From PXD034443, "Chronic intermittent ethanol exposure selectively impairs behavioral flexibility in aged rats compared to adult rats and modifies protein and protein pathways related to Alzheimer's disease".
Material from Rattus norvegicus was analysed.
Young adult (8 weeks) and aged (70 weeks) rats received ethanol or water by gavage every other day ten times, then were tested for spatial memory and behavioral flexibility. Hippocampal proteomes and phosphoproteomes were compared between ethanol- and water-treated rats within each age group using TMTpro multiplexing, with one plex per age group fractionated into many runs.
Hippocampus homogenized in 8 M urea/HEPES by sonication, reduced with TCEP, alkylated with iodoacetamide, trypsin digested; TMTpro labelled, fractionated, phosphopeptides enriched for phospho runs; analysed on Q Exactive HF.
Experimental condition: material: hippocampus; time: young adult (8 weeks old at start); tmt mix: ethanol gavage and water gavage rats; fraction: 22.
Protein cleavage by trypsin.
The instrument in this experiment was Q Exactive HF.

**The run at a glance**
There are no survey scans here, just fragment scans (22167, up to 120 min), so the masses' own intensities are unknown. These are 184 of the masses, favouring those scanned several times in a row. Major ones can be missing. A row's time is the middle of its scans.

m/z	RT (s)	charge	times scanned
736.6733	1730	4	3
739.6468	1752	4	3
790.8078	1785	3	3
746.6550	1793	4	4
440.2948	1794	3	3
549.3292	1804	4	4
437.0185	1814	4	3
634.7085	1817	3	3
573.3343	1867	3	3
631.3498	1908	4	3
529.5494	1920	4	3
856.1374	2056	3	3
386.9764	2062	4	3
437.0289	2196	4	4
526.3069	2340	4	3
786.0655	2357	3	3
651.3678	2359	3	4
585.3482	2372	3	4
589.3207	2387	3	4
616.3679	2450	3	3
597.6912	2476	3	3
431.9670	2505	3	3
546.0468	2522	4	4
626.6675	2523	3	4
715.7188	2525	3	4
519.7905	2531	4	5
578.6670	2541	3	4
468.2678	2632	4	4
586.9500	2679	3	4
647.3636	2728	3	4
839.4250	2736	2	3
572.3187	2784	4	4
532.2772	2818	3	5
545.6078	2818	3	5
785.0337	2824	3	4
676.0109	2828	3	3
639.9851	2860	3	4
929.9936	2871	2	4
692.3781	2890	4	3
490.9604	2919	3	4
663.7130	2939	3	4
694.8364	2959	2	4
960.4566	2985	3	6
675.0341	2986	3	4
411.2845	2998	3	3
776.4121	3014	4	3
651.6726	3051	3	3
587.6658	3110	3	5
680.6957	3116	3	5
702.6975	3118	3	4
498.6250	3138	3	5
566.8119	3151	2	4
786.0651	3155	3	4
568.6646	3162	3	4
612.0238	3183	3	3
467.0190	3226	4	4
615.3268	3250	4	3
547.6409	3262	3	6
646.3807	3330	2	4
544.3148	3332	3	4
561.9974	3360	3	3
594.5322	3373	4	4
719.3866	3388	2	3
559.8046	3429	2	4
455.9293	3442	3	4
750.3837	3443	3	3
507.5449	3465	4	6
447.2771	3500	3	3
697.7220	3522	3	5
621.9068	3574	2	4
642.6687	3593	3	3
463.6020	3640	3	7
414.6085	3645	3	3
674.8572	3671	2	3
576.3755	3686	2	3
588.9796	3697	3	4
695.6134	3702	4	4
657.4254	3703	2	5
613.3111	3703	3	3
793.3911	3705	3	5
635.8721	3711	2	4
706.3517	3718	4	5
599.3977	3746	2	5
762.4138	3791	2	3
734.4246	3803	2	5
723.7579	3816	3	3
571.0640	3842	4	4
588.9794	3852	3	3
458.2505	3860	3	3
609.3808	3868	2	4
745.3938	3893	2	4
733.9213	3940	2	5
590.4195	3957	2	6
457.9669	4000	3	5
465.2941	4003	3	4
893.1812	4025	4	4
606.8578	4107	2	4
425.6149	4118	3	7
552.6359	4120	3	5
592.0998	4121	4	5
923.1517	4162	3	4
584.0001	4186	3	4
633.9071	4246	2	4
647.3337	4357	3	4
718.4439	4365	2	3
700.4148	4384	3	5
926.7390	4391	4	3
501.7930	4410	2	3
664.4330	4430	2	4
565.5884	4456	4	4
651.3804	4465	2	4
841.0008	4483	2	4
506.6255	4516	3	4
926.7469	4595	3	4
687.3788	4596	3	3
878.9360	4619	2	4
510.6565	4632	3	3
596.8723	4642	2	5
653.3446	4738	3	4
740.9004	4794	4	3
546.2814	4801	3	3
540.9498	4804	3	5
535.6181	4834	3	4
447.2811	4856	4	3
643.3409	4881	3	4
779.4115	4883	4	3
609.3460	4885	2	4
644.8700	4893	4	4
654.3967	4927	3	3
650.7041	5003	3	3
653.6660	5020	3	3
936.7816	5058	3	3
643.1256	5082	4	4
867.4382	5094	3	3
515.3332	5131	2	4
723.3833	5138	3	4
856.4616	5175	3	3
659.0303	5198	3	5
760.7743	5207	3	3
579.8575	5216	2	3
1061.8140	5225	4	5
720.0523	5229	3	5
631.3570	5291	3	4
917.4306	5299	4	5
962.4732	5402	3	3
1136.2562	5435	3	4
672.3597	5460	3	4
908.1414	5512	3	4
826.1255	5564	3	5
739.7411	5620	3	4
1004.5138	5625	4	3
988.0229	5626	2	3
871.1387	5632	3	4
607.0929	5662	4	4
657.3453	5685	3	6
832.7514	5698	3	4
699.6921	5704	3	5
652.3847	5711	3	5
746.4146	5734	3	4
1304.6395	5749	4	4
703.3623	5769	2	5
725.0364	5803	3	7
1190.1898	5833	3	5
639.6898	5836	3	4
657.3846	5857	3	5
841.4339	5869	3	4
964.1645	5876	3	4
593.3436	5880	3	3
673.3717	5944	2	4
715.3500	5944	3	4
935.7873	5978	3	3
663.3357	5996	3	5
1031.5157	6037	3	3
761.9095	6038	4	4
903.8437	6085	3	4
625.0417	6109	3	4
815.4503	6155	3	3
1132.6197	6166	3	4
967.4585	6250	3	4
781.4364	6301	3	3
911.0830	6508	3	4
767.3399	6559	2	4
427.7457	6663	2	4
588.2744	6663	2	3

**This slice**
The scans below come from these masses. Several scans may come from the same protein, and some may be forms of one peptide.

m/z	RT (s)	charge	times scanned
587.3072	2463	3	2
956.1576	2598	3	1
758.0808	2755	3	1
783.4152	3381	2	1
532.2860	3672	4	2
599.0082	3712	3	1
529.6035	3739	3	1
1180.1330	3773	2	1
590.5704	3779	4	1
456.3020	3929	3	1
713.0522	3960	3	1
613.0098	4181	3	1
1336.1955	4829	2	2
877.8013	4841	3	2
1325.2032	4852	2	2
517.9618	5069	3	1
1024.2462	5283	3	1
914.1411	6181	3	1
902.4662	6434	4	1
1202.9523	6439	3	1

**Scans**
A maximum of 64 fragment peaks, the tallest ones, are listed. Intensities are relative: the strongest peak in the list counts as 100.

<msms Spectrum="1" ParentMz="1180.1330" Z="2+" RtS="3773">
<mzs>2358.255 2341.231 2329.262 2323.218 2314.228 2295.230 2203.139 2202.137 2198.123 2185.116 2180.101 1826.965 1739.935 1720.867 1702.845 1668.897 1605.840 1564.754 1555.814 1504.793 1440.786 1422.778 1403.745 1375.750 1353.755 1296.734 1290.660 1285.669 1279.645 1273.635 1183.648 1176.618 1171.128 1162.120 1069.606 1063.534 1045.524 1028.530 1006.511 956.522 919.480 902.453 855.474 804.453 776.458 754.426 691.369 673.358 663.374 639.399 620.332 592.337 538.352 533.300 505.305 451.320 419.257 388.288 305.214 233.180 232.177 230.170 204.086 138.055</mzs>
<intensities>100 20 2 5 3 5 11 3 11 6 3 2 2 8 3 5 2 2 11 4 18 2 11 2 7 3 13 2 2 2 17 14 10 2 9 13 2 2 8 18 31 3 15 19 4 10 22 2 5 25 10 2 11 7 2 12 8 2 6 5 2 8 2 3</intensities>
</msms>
Ranked matches:
#1 [TMTpro]-NNSAIDSGINLTTDTSK[TMTpro] - 0.99
Protein: Plasma membrane calcium-transporting ATPase 2 (Atp2b2, P11506)
Marked peaks: 451.320 is y1, 538.352 is y2, 639.399 is y3, 754.426 is y4, 855.474 is y5, 956.522 is y6, 1069.606 is y7, 1183.648 is y8, 1296.734 is y9, 1353.755 is y10, 1440.786 is y11, 1555.814 is y12, 1668.897 is y13, 1739.935 is y14, 1826.965 is y15, 419.257 is b1, 533.300 is b2, 620.332 is b3, 691.369 is b4, 804.453 is b5, 919.480 is b6, 1006.511 is b7, 1063.534 is b8, 1176.618 is b9, 1290.660 is b10, 1403.745 is b11, 1504.793 is b12, 1605.840 is b13, 1720.867 is b14, 1422.778 is y11-H2O, 673.358 is b4-H2O, 902.453 is b6-NH3, 1045.524 is b8-H2O, 1273.635 is b10-NH3, 1702.845 is b14-H2O, 505.305 is a2, 663.374 is a4, 776.458 is a5, 1375.750 is a11, 1171.128 is parent-H2O++, 305.214 is whole tag

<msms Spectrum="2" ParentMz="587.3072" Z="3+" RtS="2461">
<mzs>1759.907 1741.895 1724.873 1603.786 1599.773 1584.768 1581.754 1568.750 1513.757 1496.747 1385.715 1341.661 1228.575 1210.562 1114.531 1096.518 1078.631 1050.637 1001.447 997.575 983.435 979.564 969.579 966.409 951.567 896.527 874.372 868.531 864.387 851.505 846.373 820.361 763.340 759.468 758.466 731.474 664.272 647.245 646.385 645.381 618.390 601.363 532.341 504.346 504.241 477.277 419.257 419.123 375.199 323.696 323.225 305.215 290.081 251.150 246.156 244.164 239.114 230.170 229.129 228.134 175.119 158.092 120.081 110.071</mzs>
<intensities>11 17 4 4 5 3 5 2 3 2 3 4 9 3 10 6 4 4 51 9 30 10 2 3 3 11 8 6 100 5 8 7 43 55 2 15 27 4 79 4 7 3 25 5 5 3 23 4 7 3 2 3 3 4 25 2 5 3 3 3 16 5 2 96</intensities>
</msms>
Ranked matches:
#1 [TMTpro]-NLNLHTVC[Carbamidomethyl]EEAR - 0.99
Protein: Lipoyl synthase, mitochondrial (Lias, Q5XIH4)
Marked peaks: 175.119 is y1, 246.156 is y2, 375.199 is y3, 504.241 is y4, 664.272 is y5, 763.340 is y6, 864.387 is y7, 1001.447 is y8, 1114.531 is y9, 1228.575 is y10, 1341.661 is y11, 419.257 is b1, 532.341 is b2, 646.385 is b3, 759.468 is b4, 896.527 is b5, 997.575 is b6, 1385.715 is b9, 158.092 is y1-NH3, 229.129 is y2-NH3, 647.245 is y5-NH3, 846.373 is y7-H2O, 983.435 is y8-H2O, 1096.518 is y9-H2O, 1210.562 is y10-H2O, 979.564 is b6-H2O, 1078.631 is b7-H2O, 1496.747 is b10-H2O, 504.346 is a2, 618.390 is a3, 731.474 is a4, 868.531 is a5, 969.579 is a6, 1759.907 is parent, 228.134 is int. LN, 239.114 is int. HT, 251.150 is int. LH, 290.081 is int. C[Carbamidomethyl]E, 419.123 is int. C[Carbamidomethyl]EE, 110.071 is immonium H, 305.215 is whole tag

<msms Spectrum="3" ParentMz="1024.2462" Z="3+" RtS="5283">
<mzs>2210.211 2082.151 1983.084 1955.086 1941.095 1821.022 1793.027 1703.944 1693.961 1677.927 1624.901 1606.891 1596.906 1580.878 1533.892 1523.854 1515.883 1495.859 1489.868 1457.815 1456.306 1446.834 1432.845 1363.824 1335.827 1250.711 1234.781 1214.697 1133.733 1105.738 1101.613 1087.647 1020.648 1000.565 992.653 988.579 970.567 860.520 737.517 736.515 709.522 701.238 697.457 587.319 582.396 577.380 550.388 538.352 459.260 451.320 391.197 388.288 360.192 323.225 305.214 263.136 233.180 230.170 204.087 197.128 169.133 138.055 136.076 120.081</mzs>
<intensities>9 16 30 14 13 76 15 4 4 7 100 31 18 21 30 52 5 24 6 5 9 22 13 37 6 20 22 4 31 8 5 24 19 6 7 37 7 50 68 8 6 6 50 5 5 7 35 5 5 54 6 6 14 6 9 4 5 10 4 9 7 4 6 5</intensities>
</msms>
Ranked matches:
#1 [TMTpro]-K[TMTpro]PWLTEC[Carbamidomethyl]TPVYVQYFVK[TMTpro] - 0.99
Protein: Plasma membrane calcium-transporting ATPase 2 (Atp2b2, P11506)
Marked peaks: 451.320 is y1, 550.388 is y2, 697.457 is y3, 860.520 is y4, 988.579 is y5, 1087.647 is y6, 1250.711 is y7, 1446.834 is y9, 737.517 is b1, 1020.648 is b3, 1133.733 is b4, 1234.781 is b5, 1363.824 is b6, 1523.854 is b7, 1624.901 is b8, 1821.022 is b10, 1606.891 is b8-H2O, 1703.944 is b9-H2O, 709.522 is a1, 992.653 is a3, 1105.738 is a4, 1335.827 is a6, 1495.859 is a7, 1596.906 is a8, 1793.027 is a10, 169.133 is int. PV-CO, 197.128 is int. PV, 360.192 is int. PVY, 391.197 is int. YVQ, 459.260 is int. PVYV, 587.319 is int. PVYVQ, 120.081 is immonium F, 136.076 is immonium Y, 305.214 is whole tag

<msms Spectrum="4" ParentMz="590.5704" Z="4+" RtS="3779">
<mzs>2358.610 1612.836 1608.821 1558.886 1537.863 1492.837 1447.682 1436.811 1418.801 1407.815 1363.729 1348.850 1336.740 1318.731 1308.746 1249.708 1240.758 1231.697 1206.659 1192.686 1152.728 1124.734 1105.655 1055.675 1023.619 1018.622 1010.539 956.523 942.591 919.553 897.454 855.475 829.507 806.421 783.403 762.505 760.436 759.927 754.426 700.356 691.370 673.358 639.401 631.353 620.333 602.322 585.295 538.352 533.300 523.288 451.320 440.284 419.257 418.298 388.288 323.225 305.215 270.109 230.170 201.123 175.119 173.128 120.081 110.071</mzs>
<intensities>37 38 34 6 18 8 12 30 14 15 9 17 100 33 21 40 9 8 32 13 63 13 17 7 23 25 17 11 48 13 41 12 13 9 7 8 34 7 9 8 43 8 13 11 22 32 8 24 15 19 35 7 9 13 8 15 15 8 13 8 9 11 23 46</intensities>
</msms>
Same neutral mass as scan 1, in a different charge state and at about the same time. The peaks in common include that scan's b3, b4, y1, y2, y3, y4, y5 and y6.
Ranked matches:
#1 [TMTpro]-NNSAIDSGINLTTDTSK[TMTpro] - 0.99
Protein: Plasma membrane calcium-transporting ATPase 2 (Atp2b2, P11506)
Marked peaks: 451.320 is y1, 538.352 is y2, 639.401 is y3, 754.426 is y4, 855.475 is y5, 956.523 is y6, 419.257 is b1, 533.300 is b2, 620.333 is b3, 691.370 is b4, 1336.740 is y10-NH3, 602.322 is b3-H2O, 673.358 is b4-H2O, 305.215 is whole tag

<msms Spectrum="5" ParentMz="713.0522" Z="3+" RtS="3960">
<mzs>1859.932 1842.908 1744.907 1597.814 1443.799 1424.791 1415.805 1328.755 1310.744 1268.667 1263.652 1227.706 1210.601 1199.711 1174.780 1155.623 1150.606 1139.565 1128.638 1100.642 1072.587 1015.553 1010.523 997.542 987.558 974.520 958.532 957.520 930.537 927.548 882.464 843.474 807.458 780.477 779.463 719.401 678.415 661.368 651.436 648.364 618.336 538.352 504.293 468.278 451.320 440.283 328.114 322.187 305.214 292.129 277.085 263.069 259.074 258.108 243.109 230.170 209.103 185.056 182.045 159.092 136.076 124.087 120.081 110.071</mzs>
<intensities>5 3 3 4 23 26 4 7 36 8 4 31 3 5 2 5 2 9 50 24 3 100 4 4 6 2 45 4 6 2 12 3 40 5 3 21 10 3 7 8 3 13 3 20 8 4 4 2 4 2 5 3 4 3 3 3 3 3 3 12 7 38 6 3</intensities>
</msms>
Ranked matches:
#1 [TMTpro]-SQQAYQEAFEISK[TMTpro] - 0.90
Protein: 14-3-3 protein zeta/delta (Ywhaz, P63102) (or a close relative)
Marked peaks: 451.320 is y1, 538.352 is y2, 651.436 is y3, 780.477 is y4, 927.548 is y5, 648.364 is b3, 719.401 is b4, 882.464 is b5, 1010.523 is b6, 1139.565 is b7, 1210.601 is b8, 120.081 is immonium F, 136.076 is immonium Y, 305.214 is whole tag

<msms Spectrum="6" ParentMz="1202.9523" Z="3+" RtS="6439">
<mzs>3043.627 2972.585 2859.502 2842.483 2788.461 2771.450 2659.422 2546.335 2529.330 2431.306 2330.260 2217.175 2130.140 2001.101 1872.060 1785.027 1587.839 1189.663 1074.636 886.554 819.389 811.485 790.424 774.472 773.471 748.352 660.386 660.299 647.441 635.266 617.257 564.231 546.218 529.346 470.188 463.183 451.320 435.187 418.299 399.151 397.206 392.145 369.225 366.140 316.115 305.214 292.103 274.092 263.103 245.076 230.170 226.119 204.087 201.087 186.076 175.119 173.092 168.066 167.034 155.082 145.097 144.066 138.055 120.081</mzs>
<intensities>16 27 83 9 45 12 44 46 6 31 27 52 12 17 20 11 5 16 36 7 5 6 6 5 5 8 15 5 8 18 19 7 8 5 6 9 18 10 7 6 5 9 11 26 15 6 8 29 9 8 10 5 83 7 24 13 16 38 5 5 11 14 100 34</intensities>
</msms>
Ranked matches:
#1 TAFDEAIAELDTLSEESYK[TMTpro]DSTLIMQLLR - 0.99
Protein: 14-3-3 protein zeta/delta (Ywhaz, P63102)
Marked peaks: 175.119 is y1, 529.346 is y4, 660.386 is y5, 773.471 is y6, 886.554 is y7, 1074.636 is y9, 1189.663 is y10, 811.485 is y11++, 1785.027 is y12, 1872.060 is y13, 2001.101 is y14, 2130.140 is y15, 2217.175 is y16, 2330.260 is y17, 2431.306 is y18, 2546.335 is y19, 2659.422 is y20, 2788.461 is y21, 2859.502 is y22, 2972.585 is y23, 3043.627 is y24, 173.092 is b2, 435.187 is b4, 564.231 is b5, 635.266 is b6, 748.352 is b7, 819.389 is b8, 2529.330 is y19-NH3, 2771.450 is y21-NH3, 2842.483 is y22-NH3, 155.082 is b2-H2O, 546.218 is b5-H2O, 617.257 is b6-H2O, 145.097 is a2, 201.087 is int. EA, 245.076 is int. DE, 263.103 is int. FD, 316.115 is int. DEA, 392.145 is int. FDE, 463.183 is int. AFDE, 120.081 is immonium F, 305.214 is whole tag

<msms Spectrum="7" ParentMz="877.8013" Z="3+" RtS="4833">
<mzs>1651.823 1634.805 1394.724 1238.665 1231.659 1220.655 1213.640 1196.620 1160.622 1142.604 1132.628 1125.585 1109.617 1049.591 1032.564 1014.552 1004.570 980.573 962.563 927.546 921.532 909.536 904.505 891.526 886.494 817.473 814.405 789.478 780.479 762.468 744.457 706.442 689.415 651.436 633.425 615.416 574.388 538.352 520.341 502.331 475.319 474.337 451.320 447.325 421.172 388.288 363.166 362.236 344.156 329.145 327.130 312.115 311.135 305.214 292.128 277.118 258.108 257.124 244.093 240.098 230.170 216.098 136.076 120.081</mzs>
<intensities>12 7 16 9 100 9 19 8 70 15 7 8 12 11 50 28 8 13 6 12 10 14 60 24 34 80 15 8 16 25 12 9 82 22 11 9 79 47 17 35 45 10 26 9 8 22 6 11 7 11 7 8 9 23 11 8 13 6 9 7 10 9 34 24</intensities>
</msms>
Ranked matches: unidentified

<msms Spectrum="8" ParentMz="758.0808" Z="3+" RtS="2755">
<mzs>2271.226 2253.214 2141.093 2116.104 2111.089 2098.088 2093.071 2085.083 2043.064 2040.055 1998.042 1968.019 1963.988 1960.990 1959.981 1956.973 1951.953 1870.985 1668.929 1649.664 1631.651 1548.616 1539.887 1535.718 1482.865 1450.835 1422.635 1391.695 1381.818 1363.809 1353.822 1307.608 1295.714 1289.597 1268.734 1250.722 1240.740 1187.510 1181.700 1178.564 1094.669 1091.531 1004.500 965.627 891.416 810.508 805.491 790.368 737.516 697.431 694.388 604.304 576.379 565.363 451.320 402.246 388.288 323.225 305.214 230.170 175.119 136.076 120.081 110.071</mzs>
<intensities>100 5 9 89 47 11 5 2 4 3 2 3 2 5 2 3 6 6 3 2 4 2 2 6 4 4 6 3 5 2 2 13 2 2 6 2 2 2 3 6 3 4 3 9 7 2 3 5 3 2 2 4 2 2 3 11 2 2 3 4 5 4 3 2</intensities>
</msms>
Ranked matches:
#1 [TMTpro]-K[TMTpro]IDESSLTGESDQVR - 0.99
Protein: Plasma membrane calcium-transporting ATPase 2 (Atp2b2, P11506)
Marked peaks: 175.119 is y1, 402.246 is y3, 604.304 is y5, 790.368 is y7, 891.416 is y8, 1004.500 is y9, 1091.531 is y10, 1178.564 is y11, 1307.608 is y12, 1422.635 is y13, 1535.718 is y14, 737.516 is b1, 965.627 is b3, 1094.669 is b4, 1181.700 is b5, 1268.734 is b6, 1381.818 is b7, 1482.865 is b8, 1539.887 is b9, 1668.929 is b10, 1870.985 is b12, 1289.597 is y12-H2O, 1250.722 is b6-H2O, 1363.809 is b7-H2O, 1240.740 is a6, 1353.822 is a7, 305.214 is whole tag

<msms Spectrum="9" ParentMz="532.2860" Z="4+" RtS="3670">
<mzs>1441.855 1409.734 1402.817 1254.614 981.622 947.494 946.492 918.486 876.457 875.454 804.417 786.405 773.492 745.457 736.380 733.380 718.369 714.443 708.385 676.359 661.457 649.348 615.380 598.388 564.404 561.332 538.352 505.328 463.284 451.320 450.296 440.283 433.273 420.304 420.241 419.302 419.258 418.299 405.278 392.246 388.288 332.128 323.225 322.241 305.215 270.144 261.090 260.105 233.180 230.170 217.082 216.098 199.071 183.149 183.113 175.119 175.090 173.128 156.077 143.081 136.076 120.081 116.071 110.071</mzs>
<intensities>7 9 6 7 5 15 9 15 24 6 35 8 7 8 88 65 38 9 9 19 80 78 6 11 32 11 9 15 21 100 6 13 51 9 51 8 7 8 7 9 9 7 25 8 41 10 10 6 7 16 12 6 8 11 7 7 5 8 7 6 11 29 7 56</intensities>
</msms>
Ranked matches:
#1 [TMTpro]-QQDGAAAMEMQPLK[TMTpro] - 0.99
Protein: Plasma membrane calcium-transporting ATPase 2 (Atp2b2, P11506)
Marked peaks: 451.320 is y1, 564.404 is y2, 661.457 is y3, 433.273 is b1, 561.332 is b2, 676.359 is b3, 733.380 is b4, 804.417 is b5, 875.454 is b6, 946.492 is b7, 786.405 is b5-H2O, 405.278 is a1, 332.128 is int. AME, 305.215 is whole tag

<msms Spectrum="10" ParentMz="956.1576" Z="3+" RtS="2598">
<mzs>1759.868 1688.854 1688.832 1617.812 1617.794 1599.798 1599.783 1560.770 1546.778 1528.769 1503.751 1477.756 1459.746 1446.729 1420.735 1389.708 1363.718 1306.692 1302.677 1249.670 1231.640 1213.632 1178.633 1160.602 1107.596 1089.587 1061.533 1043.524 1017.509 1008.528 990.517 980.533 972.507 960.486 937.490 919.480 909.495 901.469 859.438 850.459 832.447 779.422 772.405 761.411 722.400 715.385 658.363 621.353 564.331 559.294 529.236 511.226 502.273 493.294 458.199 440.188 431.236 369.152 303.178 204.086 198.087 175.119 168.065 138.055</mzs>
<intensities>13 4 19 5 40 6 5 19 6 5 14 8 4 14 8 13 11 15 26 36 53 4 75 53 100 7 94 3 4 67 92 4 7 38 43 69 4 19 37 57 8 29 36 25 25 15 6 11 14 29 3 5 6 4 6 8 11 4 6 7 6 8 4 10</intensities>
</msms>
Ranked matches:
#1 [TMTpro]-STAGTGASAVAAGGGGSAAVTTSGGVGAGAGAR - 0.99
Protein: Arf-GAP with GTPase, ANK repeat and PH domain-containing protein 2 (Agap2, Q8CGU4)
Marked peaks: 175.119 is y1, 303.178 is y3, 431.236 is y5, 502.273 is y6, 559.294 is y7, 658.363 is y8, 715.385 is y9, 772.405 is y10, 859.438 is y11, 960.486 is y12, 1061.533 is y13, 1160.602 is y14, 1231.640 is y15, 1302.677 is y16, 1389.708 is y17, 1446.729 is y18, 1503.751 is y19, 1560.770 is y20, 1617.794 is y21, 1688.832 is y22, 1759.868 is y23, 493.294 is b2, 564.331 is b3, 621.353 is b4, 722.400 is b5, 779.422 is b6, 850.459 is b7, 937.490 is b8, 1008.528 is b9, 1107.596 is b10, 1178.633 is b11, 1249.670 is b12, 1306.692 is b13, 1363.718 is b14, 1420.735 is b15, 1477.756 is b16, 1043.524 is y13-H2O, 1213.632 is y15-H2O, 1599.783 is y21-H2O, 761.411 is b6-H2O, 832.447 is b7-H2O, 919.480 is b8-H2O, 990.517 is b9-H2O, 1089.587 is b10-H2O, 1459.746 is b16-H2O, 1546.778 is b17-H2O, 1617.812 is b18-H2O, 1688.854 is b19-H2O, 909.495 is a8, 980.533 is a9

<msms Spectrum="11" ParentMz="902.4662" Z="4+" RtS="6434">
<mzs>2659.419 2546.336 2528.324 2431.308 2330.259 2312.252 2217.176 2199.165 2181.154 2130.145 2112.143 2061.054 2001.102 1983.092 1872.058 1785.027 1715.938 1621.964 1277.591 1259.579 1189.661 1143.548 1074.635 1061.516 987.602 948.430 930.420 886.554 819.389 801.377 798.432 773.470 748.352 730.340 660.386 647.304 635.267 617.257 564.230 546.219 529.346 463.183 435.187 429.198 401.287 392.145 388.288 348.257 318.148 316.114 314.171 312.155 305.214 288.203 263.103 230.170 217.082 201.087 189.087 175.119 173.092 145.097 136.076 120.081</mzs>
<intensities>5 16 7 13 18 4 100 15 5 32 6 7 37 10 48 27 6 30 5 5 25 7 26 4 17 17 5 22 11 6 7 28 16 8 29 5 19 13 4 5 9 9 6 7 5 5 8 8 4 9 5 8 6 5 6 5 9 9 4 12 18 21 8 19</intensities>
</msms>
The same neutral mass as scan 6, in a different charge state and at about the same time. Shared peaks include scan 6's y13, y14, y15, y16, y17, y18, y19 and y20.
Ranked matches:
#1 TAFDEAIAELDTLSEESYK[TMTpro]DSTLIMQLLR - 0.99
Protein: 14-3-3 protein zeta/delta (Ywhaz, P63102)
Marked peaks: 175.119 is y1, 288.203 is y2, 401.287 is y3, 529.346 is y4, 660.386 is y5, 773.470 is y6, 886.554 is y7, 987.602 is y8, 1074.635 is y9, 1189.661 is y10, 1621.964 is y11, 1785.027 is y12, 1872.058 is y13, 2001.102 is y14, 2130.145 is y15, 2217.176 is y16, 2330.259 is y17, 2431.308 is y18, 2546.336 is y19, 2659.419 is y20, 173.092 is b2, 435.187 is b4, 564.230 is b5, 635.267 is b6, 748.352 is b7, 819.389 is b8, 948.430 is b9, 1061.516 is b10, 1277.591 is b12, 1983.092 is y14-H2O, 2112.143 is y15-H2O, 2199.165 is y16-H2O, 2312.252 is y17-H2O, 2528.324 is y19-H2O, 546.219 is b5-H2O, 617.257 is b6-H2O, 730.340 is b7-H2O, 801.377 is b8-H2O, 930.420 is b9-H2O, 1259.579 is b12-H2O, 145.097 is a2, 189.087 is int. ST, 201.087 is int. EA, 217.082 is int. DT, 263.103 is int. FD, 314.171 is int. EAI, 316.114 is int. DEA, 392.145 is int. FDE, 429.198 is int. DEAI, 463.183 is int. AFDE, 798.432 is int. SYK[TMTpro]D, 120.081 is immonium F, 136.076 is immonium Y, 305.214 is whole tag

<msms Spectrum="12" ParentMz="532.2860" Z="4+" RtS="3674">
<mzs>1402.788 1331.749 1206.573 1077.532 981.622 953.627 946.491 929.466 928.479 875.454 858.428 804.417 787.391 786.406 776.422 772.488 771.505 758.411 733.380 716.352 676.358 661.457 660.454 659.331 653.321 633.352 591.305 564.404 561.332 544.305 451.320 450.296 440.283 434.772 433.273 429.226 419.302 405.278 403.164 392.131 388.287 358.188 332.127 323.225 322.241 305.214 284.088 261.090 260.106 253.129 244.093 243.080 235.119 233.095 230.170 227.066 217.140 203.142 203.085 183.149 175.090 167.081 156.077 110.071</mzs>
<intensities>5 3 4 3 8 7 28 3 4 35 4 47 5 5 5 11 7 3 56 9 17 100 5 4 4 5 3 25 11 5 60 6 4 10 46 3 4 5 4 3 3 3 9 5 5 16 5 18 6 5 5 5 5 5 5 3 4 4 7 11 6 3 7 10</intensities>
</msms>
The same precursor as scan 9 and at about the same time. The peaks in common include scan 9's b3, b4, b5, b6, b7, y1, y2 and y3.
Ranked matches:
#1 [TMTpro]-QQDGAAAMEMQPLK[TMTpro] - 0.99
Protein: Plasma membrane calcium-transporting ATPase 2 (Atp2b2, P11506)
Marked peaks: 451.320 is y1, 564.404 is y2, 661.457 is y3, 433.273 is b1, 561.332 is b2, 676.358 is b3, 733.380 is b4, 804.417 is b5, 875.454 is b6, 946.491 is b7, 1077.532 is b8, 1206.573 is b9, 771.505 is y4-H2O, 772.488 is y4-NH3, 544.305 is b2-NH3, 659.331 is b3-NH3, 716.352 is b4-NH3, 786.406 is b5-H2O, 787.391 is b5-NH3, 858.428 is b6-NH3, 928.479 is b7-H2O, 929.466 is b7-NH3, 405.278 is a1, 776.422 is a5, 175.090 is int. AM-CO, 203.085 is int. AM, 233.095 is int. ME-CO, 243.080 is int. ME-H2O, 244.093 is int. QD, 260.106 is int. MQ, 261.090 is int. ME, 332.127 is int. AME, 392.131 is int. MEM, 403.164 is int. AAME, 305.214 is whole tag

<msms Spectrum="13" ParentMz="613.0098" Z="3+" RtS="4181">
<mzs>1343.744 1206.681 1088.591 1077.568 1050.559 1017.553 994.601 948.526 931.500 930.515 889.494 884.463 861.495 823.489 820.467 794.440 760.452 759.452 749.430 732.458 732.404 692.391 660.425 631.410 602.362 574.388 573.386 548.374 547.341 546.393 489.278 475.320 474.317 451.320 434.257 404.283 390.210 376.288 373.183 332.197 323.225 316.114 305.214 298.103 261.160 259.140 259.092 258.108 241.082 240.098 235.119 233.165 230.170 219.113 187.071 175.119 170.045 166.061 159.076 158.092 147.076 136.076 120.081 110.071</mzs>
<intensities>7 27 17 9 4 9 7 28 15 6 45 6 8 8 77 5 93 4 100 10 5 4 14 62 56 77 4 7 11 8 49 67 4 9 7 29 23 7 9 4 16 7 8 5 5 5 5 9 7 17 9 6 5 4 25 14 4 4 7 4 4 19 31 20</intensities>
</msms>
Ranked matches:
#1 [TMTpro]-VAVGEEQAFLVNTR - 0.99
Protein: Filamin-C (Flnc, D3ZHA0)
Marked peaks: 175.119 is y1, 390.210 is y3, 489.278 is y4, 602.362 is y5, 749.430 is y6, 820.467 is y7, 948.526 is y8, 1077.568 is y9, 404.283 is b1, 475.320 is b2, 574.388 is b3, 631.410 is b4, 760.452 is b5, 889.494 is b6, 1017.553 is b7, 1088.591 is b8, 158.092 is y1-NH3, 259.140 is y2-NH3, 373.183 is y3-NH3, 732.404 is y6-NH3, 930.515 is y8-H2O, 931.500 is y8-NH3, 376.288 is a1, 546.393 is a3, 732.458 is a5, 861.495 is a6, 159.076 is int. GE-CO, 187.071 is int. GE, 219.113 is int. AF, 233.165 is int. FL-CO, 240.098 is int. EQ-H2O, 241.082 is int. EE-H2O, 258.108 is int. EQ, 259.092 is int. EE, 261.160 is int. FL, 298.103 is int. GEE-H2O, 316.114 is int. GEE, 332.197 is int. AFL, 120.081 is immonium F, 305.214 is whole tag

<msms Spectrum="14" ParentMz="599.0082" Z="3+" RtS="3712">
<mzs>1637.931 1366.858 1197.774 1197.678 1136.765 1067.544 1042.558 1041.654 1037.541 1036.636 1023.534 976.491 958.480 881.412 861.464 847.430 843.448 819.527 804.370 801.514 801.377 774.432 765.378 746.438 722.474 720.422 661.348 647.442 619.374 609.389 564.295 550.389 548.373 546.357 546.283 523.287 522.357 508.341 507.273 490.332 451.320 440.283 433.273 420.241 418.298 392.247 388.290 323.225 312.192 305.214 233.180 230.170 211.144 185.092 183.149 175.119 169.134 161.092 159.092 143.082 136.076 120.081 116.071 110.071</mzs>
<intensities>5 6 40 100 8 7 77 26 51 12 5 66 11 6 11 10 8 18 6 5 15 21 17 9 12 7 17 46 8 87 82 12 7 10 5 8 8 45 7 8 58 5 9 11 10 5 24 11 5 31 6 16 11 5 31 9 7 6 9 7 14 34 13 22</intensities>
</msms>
Ranked matches:
#1 [TMTpro]-DSGPLSDPITGK[TMTpro] - 0.99
Protein: ATP-dependent RNA helicase DHX30 (Dhx30, Q5BJS0)
Marked peaks: 451.320 is y1, 508.341 is y2, 609.389 is y3, 722.474 is y4, 819.527 is y5, 420.241 is b1, 507.273 is b2, 564.295 is b3, 661.348 is b4, 774.432 is b5, 861.464 is b6, 976.491 is b7, 490.332 is y2-H2O, 801.514 is y5-H2O, 546.283 is b3-H2O, 843.448 is b6-H2O, 958.480 is b7-H2O, 392.247 is a1, 746.438 is a5, 312.192 is int. PIT, 305.214 is whole tag

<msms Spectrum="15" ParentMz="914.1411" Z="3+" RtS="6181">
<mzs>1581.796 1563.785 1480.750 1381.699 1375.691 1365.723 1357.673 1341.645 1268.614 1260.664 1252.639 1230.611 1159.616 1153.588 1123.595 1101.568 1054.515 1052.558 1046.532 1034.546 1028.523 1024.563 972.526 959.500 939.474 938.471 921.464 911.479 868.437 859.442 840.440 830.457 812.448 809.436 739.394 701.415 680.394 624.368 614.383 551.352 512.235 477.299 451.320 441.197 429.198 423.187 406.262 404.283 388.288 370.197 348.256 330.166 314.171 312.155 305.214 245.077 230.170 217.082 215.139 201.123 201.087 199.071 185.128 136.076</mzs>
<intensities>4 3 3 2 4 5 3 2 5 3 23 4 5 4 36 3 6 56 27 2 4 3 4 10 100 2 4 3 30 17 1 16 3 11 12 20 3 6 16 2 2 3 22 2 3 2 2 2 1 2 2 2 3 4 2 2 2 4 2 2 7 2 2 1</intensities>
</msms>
Ranked matches:
#1 [TMTpro]-TAFDEAIAELDTLSEESYK[TMTpro] - 0.99
Protein: 14-3-3 protein zeta/delta (Ywhaz, P63102)
Marked peaks: 451.320 is y1, 614.383 is y2, 701.415 is y3, 830.457 is y4, 959.500 is y5, 1046.532 is y6, 1159.616 is y7, 1260.664 is y8, 1375.691 is y9, 406.262 is b1, 477.299 is b2, 624.368 is b3, 739.394 is b4, 868.437 is b5, 939.474 is b6, 1052.558 is b7, 1123.595 is b8, 1252.639 is b9, 1365.723 is b10, 1480.750 is b11, 1581.796 is b12, 812.448 is y4-H2O, 1028.523 is y6-H2O, 1357.673 is y9-H2O, 921.464 is b6-H2O, 1034.546 is b7-H2O, 1563.785 is b12-H2O, 840.440 is a5, 911.479 is a6, 1024.563 is a7, 185.128 is int. AI, 199.071 is int. DT-H2O, 201.087 is int. EA, 201.123 is int. LS, 215.139 is int. TL, 217.082 is int. DT, 245.077 is int. DE, 312.155 is int. LDT-H2O, 314.171 is int. EAI, 330.166 is int. LDT, 429.198 is int. DEAI, 136.076 is immonium Y, 305.214 is whole tag
Probably mixed in: [TMTpro]-VFEEMNVDLQEELPSLWNSR [z=3] - 551.352 is b2, 680.394 is b3, 809.436 is b4, 859.442 is y7, 972.526 is y8, 1054.515 is b6, 1101.568 is y9, 1153.588 is b7, 1230.611 is y10, 1268.614 is b8, 1381.699 is b9

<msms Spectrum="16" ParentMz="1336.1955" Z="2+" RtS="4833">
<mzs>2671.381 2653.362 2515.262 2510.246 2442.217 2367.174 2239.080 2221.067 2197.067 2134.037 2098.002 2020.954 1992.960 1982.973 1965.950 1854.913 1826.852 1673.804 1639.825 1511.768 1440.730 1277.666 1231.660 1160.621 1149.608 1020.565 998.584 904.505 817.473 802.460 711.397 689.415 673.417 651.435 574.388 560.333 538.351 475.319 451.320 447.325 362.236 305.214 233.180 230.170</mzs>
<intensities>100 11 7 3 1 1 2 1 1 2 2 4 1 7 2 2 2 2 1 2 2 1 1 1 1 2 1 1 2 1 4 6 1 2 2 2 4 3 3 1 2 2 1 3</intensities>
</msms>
Relative to scan 5, the neutral mass is about 534.24 Da heavier. Recurring here: that scan's y1, y2 and y3. Moved by the same mass: that scan's b7 to 1673.804 (b12 here).
Ranked matches:
#1 [TMTpro]-GIVDQSQQAYQEAFEISK[TMTpro] + a sodium ion in place of a proton (+21.982 Da) (site open) - 0.90
Protein: 14-3-3 protein zeta/delta (Ywhaz, P63102)
Marked peaks: 451.320 is y1, 538.351 is y2, 651.435 is y3, 998.584 is y6, 1149.608 is y7, 1277.666 is y8, 1440.730 is y9, 1511.768 is y10, 1639.825 is y11, 1854.913 is y13, 1982.973 is y14, 2098.002 is y15, 2197.067 is y16, 362.236 is b1, 475.319 is b2, 574.388 is b3, 689.415 is b4, 817.473 is b5, 904.505 is b6, 1160.621 is b8, 1231.660 is b9, 1673.804 is b12, 2020.954 is b15, 2134.037 is b16, 2221.067 is b17, 1965.950 is y14-NH3, 447.325 is a2, 1992.960 is a15, 2671.381 is parent, 305.214 is whole tag

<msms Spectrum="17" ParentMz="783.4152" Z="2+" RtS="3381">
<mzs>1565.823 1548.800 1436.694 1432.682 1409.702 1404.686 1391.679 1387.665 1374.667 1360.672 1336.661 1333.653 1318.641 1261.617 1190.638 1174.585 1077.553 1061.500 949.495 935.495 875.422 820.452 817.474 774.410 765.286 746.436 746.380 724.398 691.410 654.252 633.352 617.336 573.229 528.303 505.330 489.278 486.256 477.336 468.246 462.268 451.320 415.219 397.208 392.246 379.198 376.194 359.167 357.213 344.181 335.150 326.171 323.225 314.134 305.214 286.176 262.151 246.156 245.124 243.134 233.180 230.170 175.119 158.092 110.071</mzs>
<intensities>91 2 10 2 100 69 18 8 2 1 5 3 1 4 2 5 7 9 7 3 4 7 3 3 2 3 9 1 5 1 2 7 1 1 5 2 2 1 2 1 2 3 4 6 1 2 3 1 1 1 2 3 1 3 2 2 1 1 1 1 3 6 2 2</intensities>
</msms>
Ranked matches:
#1 [TMTpro]-SIWEEQINSR - 0.99
Protein: DnaJ homolog subfamily C member 10 (Dnajc10, Q498R3)
Marked peaks: 175.119 is y1, 262.151 is y2, 376.194 is y3, 489.278 is y4, 617.336 is y5, 746.380 is y6, 875.422 is y7, 1061.500 is y8, 1174.585 is y9, 392.246 is b1, 505.330 is b2, 691.410 is b3, 820.452 is b4, 949.495 is b5, 1077.553 is b6, 1190.638 is b7, 158.092 is y1-NH3, 245.124 is y2-NH3, 359.167 is y3-NH3, 477.336 is a2, 774.410 is parent-H2O++, 1565.823 is parent, 573.229 is int. WEEQ, 305.214 is whole tag

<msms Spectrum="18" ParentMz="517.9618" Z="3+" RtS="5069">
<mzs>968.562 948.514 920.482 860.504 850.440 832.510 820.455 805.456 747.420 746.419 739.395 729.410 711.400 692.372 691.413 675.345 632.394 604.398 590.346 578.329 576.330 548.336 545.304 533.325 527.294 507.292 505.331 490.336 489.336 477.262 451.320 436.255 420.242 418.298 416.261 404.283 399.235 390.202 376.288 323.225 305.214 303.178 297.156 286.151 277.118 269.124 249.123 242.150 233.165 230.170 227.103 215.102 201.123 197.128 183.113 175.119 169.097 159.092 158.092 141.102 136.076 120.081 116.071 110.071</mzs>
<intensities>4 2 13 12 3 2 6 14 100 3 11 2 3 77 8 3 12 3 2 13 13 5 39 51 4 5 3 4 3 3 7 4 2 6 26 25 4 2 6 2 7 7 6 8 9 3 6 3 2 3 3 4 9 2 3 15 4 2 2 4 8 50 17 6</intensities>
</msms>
Ranked matches:
#1 [TMTpro]-VEVDIFELQR - 0.99
Protein: Glutamate receptor ionotropic, kainate 5 (Grik5, Q63273)
Marked peaks: 175.119 is y1, 303.178 is y2, 416.261 is y3, 545.304 is y4, 692.372 is y5, 805.456 is y6, 920.482 is y7, 404.283 is b1, 533.325 is b2, 632.394 is b3, 747.420 is b4, 860.504 is b5, 158.092 is y1-NH3, 286.151 is y2-NH3, 399.235 is y3-NH3, 527.294 is y4-H2O, 675.345 is y5-NH3, 729.410 is b4-H2O, 376.288 is a1, 505.331 is a2, 604.398 is a3, 832.510 is a5, 215.102 is int. VD, 242.150 is int. LQ, 249.123 is int. FE-CO, 277.118 is int. FE, 390.202 is int. IFE, 120.081 is immonium F, 305.214 is whole tag

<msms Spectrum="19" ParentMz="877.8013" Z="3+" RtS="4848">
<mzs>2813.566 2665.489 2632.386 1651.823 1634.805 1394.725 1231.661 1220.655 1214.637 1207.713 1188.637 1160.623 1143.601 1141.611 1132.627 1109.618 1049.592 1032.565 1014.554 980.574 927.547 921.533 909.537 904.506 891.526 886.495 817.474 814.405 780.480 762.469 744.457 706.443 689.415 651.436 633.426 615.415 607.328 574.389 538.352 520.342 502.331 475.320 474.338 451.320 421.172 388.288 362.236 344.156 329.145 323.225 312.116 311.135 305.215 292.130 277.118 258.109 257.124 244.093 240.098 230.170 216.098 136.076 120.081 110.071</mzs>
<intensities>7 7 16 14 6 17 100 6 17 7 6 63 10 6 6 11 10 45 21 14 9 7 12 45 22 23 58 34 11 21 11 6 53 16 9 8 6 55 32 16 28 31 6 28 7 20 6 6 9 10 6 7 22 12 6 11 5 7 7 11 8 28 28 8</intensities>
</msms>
Compared with scan 16, this peptide measures about 39.99 Da lighter. The peaks in common include that scan's b4, b5, b6, b8, b9, y1, y2 and y3. Shifted by that mass: scan 16's y7 to 1109.618.
Ranked matches:
#1 [TMTpro]-GIVDQSQQAYQEAFE[Dehydrated]ISK[TMTpro] - 0.55
#2 [TMTpro]-GIVDQSQQAYQEAFEIS[Dehydrated]K[TMTpro] - 0.35
Protein: 14-3-3 protein zeta/delta (Ywhaz, P63102)
Marked peaks for the leading candidate: 451.320 is y1, 538.352 is y2, 651.436 is y3, 762.469 is y4, 909.537 is y5, 980.574 is y6, 1109.618 is y7, 362.236 is b1, 475.320 is b2, 574.389 is b3, 689.415 is b4, 817.474 is b5, 904.506 is b6, 1032.565 is b7, 1160.623 is b8, 1231.661 is b9, 1394.725 is b10, 1651.823 is b12, 520.342 is y2-H2O, 633.426 is y3-H2O, 744.457 is y4-H2O, 891.526 is y5-H2O, 1220.655 is y8-NH3, 886.495 is b6-H2O, 1014.554 is b7-H2O, 1143.601 is b8-NH3, 1214.637 is b9-NH3, 1634.805 is b12-NH3, 1132.627 is a8, 216.098 is int. QS, 240.098 is int. QE-H2O, 244.093 is int. DQ, 257.124 is int. QQ, 258.109 is int. QE, 292.130 is int. YQ, 311.135 is int. QEA-H2O, 329.145 is int. QEA, 344.156 is int. QSQ, 421.172 is int. YQE, 120.081 is immonium F, 136.076 is immonium Y, 305.215 is whole tag

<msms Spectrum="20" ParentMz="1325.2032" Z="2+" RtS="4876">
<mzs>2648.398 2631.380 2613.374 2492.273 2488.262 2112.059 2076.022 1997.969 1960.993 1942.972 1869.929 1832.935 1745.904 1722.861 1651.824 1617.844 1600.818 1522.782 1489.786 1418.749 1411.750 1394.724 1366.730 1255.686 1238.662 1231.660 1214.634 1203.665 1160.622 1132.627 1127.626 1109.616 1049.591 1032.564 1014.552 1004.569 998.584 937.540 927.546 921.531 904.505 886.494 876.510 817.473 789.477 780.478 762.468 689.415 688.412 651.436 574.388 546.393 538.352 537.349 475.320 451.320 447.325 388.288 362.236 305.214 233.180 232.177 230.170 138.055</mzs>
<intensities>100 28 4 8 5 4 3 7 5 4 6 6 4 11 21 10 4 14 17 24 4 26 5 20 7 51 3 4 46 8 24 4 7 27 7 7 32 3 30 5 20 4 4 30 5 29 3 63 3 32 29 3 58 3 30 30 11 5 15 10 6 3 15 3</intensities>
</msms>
Against scan 16, this peptide measures about 21.98 Da lighter. Shared peaks include scan 16's b5, b6, b8, b9, y1, y2, y3 and y6. Shifted by that mass: that scan's b12 to 1651.824, b16 to 2112.059, y7 to 1127.626, y8 to 1255.686, y9 to 1418.749.
Ranked matches:
#1 [TMTpro]-GIVDQSQQAYQEAFEISK[TMTpro] - 0.99
Protein: 14-3-3 protein zeta/delta (Ywhaz, P63102)
Marked peaks: 451.320 is y1, 538.352 is y2, 651.436 is y3, 780.478 is y4, 927.546 is y5, 998.584 is y6, 1127.626 is y7, 1255.686 is y8, 1418.749 is y9, 1489.786 is y10, 1617.844 is y11, 1745.904 is y12, 1832.935 is y13, 1960.993 is y14, 2076.022 is y15, 362.236 is b1, 475.320 is b2, 574.388 is b3, 689.415 is b4, 817.473 is b5, 904.505 is b6, 1032.564 is b7, 1160.622 is b8, 1231.660 is b9, 1394.724 is b10, 1522.782 is b11, 1651.824 is b12, 1722.861 is b13, 1869.929 is b14, 2112.059 is b16, 762.468 is y4-H2O, 1109.616 is y7-H2O, 1238.662 is y8-NH3, 1600.818 is y11-NH3, 1942.972 is y14-H2O, 886.494 is b6-H2O, 1014.552 is b7-H2O, 1214.634 is b9-NH3, 447.325 is a2, 546.393 is a3, 789.477 is a5, 876.510 is a6, 1004.569 is a7, 1132.627 is a8, 1203.665 is a9, 1366.730 is a10, 305.214 is whole tag

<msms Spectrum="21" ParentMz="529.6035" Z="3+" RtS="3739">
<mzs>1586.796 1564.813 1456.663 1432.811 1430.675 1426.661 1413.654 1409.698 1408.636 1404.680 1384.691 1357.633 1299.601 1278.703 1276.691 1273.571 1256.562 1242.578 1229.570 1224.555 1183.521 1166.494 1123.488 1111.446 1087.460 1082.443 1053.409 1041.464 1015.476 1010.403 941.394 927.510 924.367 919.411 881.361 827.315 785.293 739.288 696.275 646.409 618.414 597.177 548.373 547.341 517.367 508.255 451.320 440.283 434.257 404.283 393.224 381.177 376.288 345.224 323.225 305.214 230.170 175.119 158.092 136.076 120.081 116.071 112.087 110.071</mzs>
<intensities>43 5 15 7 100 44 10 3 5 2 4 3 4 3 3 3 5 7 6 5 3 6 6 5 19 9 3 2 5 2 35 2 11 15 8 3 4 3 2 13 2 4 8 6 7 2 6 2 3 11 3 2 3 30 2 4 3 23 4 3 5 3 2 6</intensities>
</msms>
Ranked matches:
#1 [TMTpro]-VIEPMAC[Carbamidomethyl]DGLR with a sodium ion in place of a proton (+21.982 Da) (unlocalised) - 0.90
Protein: Plasma membrane calcium-transporting ATPase 2 (Atp2b2, P11506)
Marked peaks: 175.119 is y1, 345.224 is y3, 919.411 is y8, 1183.521 is y10, 404.283 is b1, 517.367 is b2, 1242.578 is b8, 1299.601 is b9, 158.092 is y1-NH3, 1053.409 is y9-NH3, 1166.494 is y10-NH3, 376.288 is a1, 1586.796 is parent, 112.087 is immonium R-NH3, 305.214 is whole tag

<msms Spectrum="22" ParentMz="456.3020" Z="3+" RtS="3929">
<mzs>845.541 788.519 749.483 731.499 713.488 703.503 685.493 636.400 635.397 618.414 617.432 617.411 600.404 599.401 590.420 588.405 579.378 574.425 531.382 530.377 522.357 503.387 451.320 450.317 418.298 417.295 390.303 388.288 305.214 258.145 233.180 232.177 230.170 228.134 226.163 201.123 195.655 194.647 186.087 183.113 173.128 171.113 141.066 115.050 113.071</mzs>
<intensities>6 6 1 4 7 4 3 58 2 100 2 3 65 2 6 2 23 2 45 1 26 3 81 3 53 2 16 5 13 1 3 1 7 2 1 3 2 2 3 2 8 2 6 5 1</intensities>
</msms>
Ranked matches:
#1 [TMTpro]-IISIGGAK[TMTpro] - 0.99
Protein: Homer protein homolog 3 (Homer3, Q9Z2X5)
Marked peaks: 451.320 is y1, 226.163 is y1++, 522.357 is y2, 579.378 is y3, 636.400 is y4, 749.483 is y5, 418.298 is b1, 531.382 is b2, 618.414 is b3, 731.499 is b4, 788.519 is b5, 845.541 is b6, 600.404 is b3-H2O, 713.488 is b4-H2O, 390.303 is a1, 503.387 is a2, 590.420 is a3, 703.503 is a4, 115.050 is int. GG, 171.113 is int. IG, 173.128 is int. IS-CO, 183.113 is int. IS-H2O, 186.087 is int. GGA, 201.123 is int. IS, 228.134 is int. IGG, 258.145 is int. SIG, 305.214 is whole tag

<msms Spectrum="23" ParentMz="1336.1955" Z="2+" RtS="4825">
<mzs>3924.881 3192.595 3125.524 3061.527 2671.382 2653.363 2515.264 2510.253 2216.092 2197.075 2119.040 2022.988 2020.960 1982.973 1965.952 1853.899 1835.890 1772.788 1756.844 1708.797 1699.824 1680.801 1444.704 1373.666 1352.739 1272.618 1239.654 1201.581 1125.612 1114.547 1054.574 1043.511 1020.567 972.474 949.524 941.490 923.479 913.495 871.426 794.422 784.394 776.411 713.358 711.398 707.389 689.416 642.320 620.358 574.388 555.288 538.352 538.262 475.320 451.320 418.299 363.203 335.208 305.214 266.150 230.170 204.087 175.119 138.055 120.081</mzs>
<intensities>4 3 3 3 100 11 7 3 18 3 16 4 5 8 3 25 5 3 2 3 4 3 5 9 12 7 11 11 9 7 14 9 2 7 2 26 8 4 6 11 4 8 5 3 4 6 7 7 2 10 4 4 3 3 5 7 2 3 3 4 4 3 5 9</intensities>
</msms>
The same neutral mass and time as scan 16, whose b2, b3, b4, b15, y2, y14 and y16 are here too. So it is probably the same peptide, although on its own this scan gives no match.
Ranked matches: unassigned

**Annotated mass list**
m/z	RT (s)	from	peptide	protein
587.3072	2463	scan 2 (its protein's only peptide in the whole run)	[TMTpro]-NLNLHTVC[Carbamidomethyl]EEAR	Lias (rests on one peptide)
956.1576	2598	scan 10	[TMTpro]-STAGTGASAVAAGGGGSAAVTTSGGVGAGAGAR	Agap2
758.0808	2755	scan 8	[TMTpro]-K[TMTpro]IDESSLTGESDQVR	Atp2b2
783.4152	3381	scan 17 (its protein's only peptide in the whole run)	[TMTpro]-SIWEEQINSR	Dnajc10 (rests on one peptide)
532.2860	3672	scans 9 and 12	[TMTpro]-QQDGAAAMEMQPLK[TMTpro]	Atp2b2
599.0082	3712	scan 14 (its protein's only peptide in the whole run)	[TMTpro]-DSGPLSDPITGK[TMTpro]	Dhx30 (rests on one peptide)
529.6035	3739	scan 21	[TMTpro]-VIEPMAC[Carbamidomethyl]DGLR with a sodium ion in place of a proton (+21.982 Da); the site is not settled	Atp2b2
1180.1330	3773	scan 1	[TMTpro]-NNSAIDSGINLTTDTSK[TMTpro]	Atp2b2
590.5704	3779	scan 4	[TMTpro]-NNSAIDSGINLTTDTSK[TMTpro]	Atp2b2
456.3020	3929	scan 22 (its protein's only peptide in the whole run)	[TMTpro]-IISIGGAK[TMTpro]	Homer3 (rests on one peptide)
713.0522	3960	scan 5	[TMTpro]-SQQAYQEAFEISK[TMTpro]	Ywhaz (or a close relative)
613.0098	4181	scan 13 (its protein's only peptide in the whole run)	[TMTpro]-VAVGEEQAFLVNTR	Flnc (rests on one peptide)
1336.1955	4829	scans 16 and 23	[TMTpro]-GIVDQSQQAYQEAFEISK[TMTpro] plus a sodium ion in place of a proton (+21.982 Da), site not determined	Ywhaz
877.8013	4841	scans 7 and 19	[TMTpro]-GIVDQSQQAYQEAFE[Dehydrated]ISK[TMTpro] (site uncertain)	Ywhaz
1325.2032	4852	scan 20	[TMTpro]-GIVDQSQQAYQEAFEISK[TMTpro]	Ywhaz
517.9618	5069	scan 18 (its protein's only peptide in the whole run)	[TMTpro]-VEVDIFELQR	Grik5 (rests on one peptide)
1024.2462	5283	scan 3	[TMTpro]-K[TMTpro]PWLTEC[Carbamidomethyl]TPVYVQYFVK[TMTpro]	Atp2b2
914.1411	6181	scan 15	[TMTpro]-TAFDEAIAELDTLSEESYK[TMTpro]	Ywhaz
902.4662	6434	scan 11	TAFDEAIAELDTLSEESYK[TMTpro]DSTLIMQLLR	Ywhaz
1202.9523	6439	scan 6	TAFDEAIAELDTLSEESYK[TMTpro]DSTLIMQLLR	Ywhaz

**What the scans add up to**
- Scans 1, 3, 4, 8, 9, 12 and 21: 5 peptides of Plasma membrane calcium-transporting ATPase 2 (Atp2b2, P11506). These scans cover residues 235-249, 350-363, 426-442, 660-670 and 1209-1225 of its 1243 residues.
- Scans 5, 6, 11, 15, 16, 19 and 20: 4 peptides of 14-3-3 protein zeta/delta (Ywhaz, P63102). These scans cover residues 140-157 and 194-222 of its 245 residues. 1 of the peptides could also come from a close relative.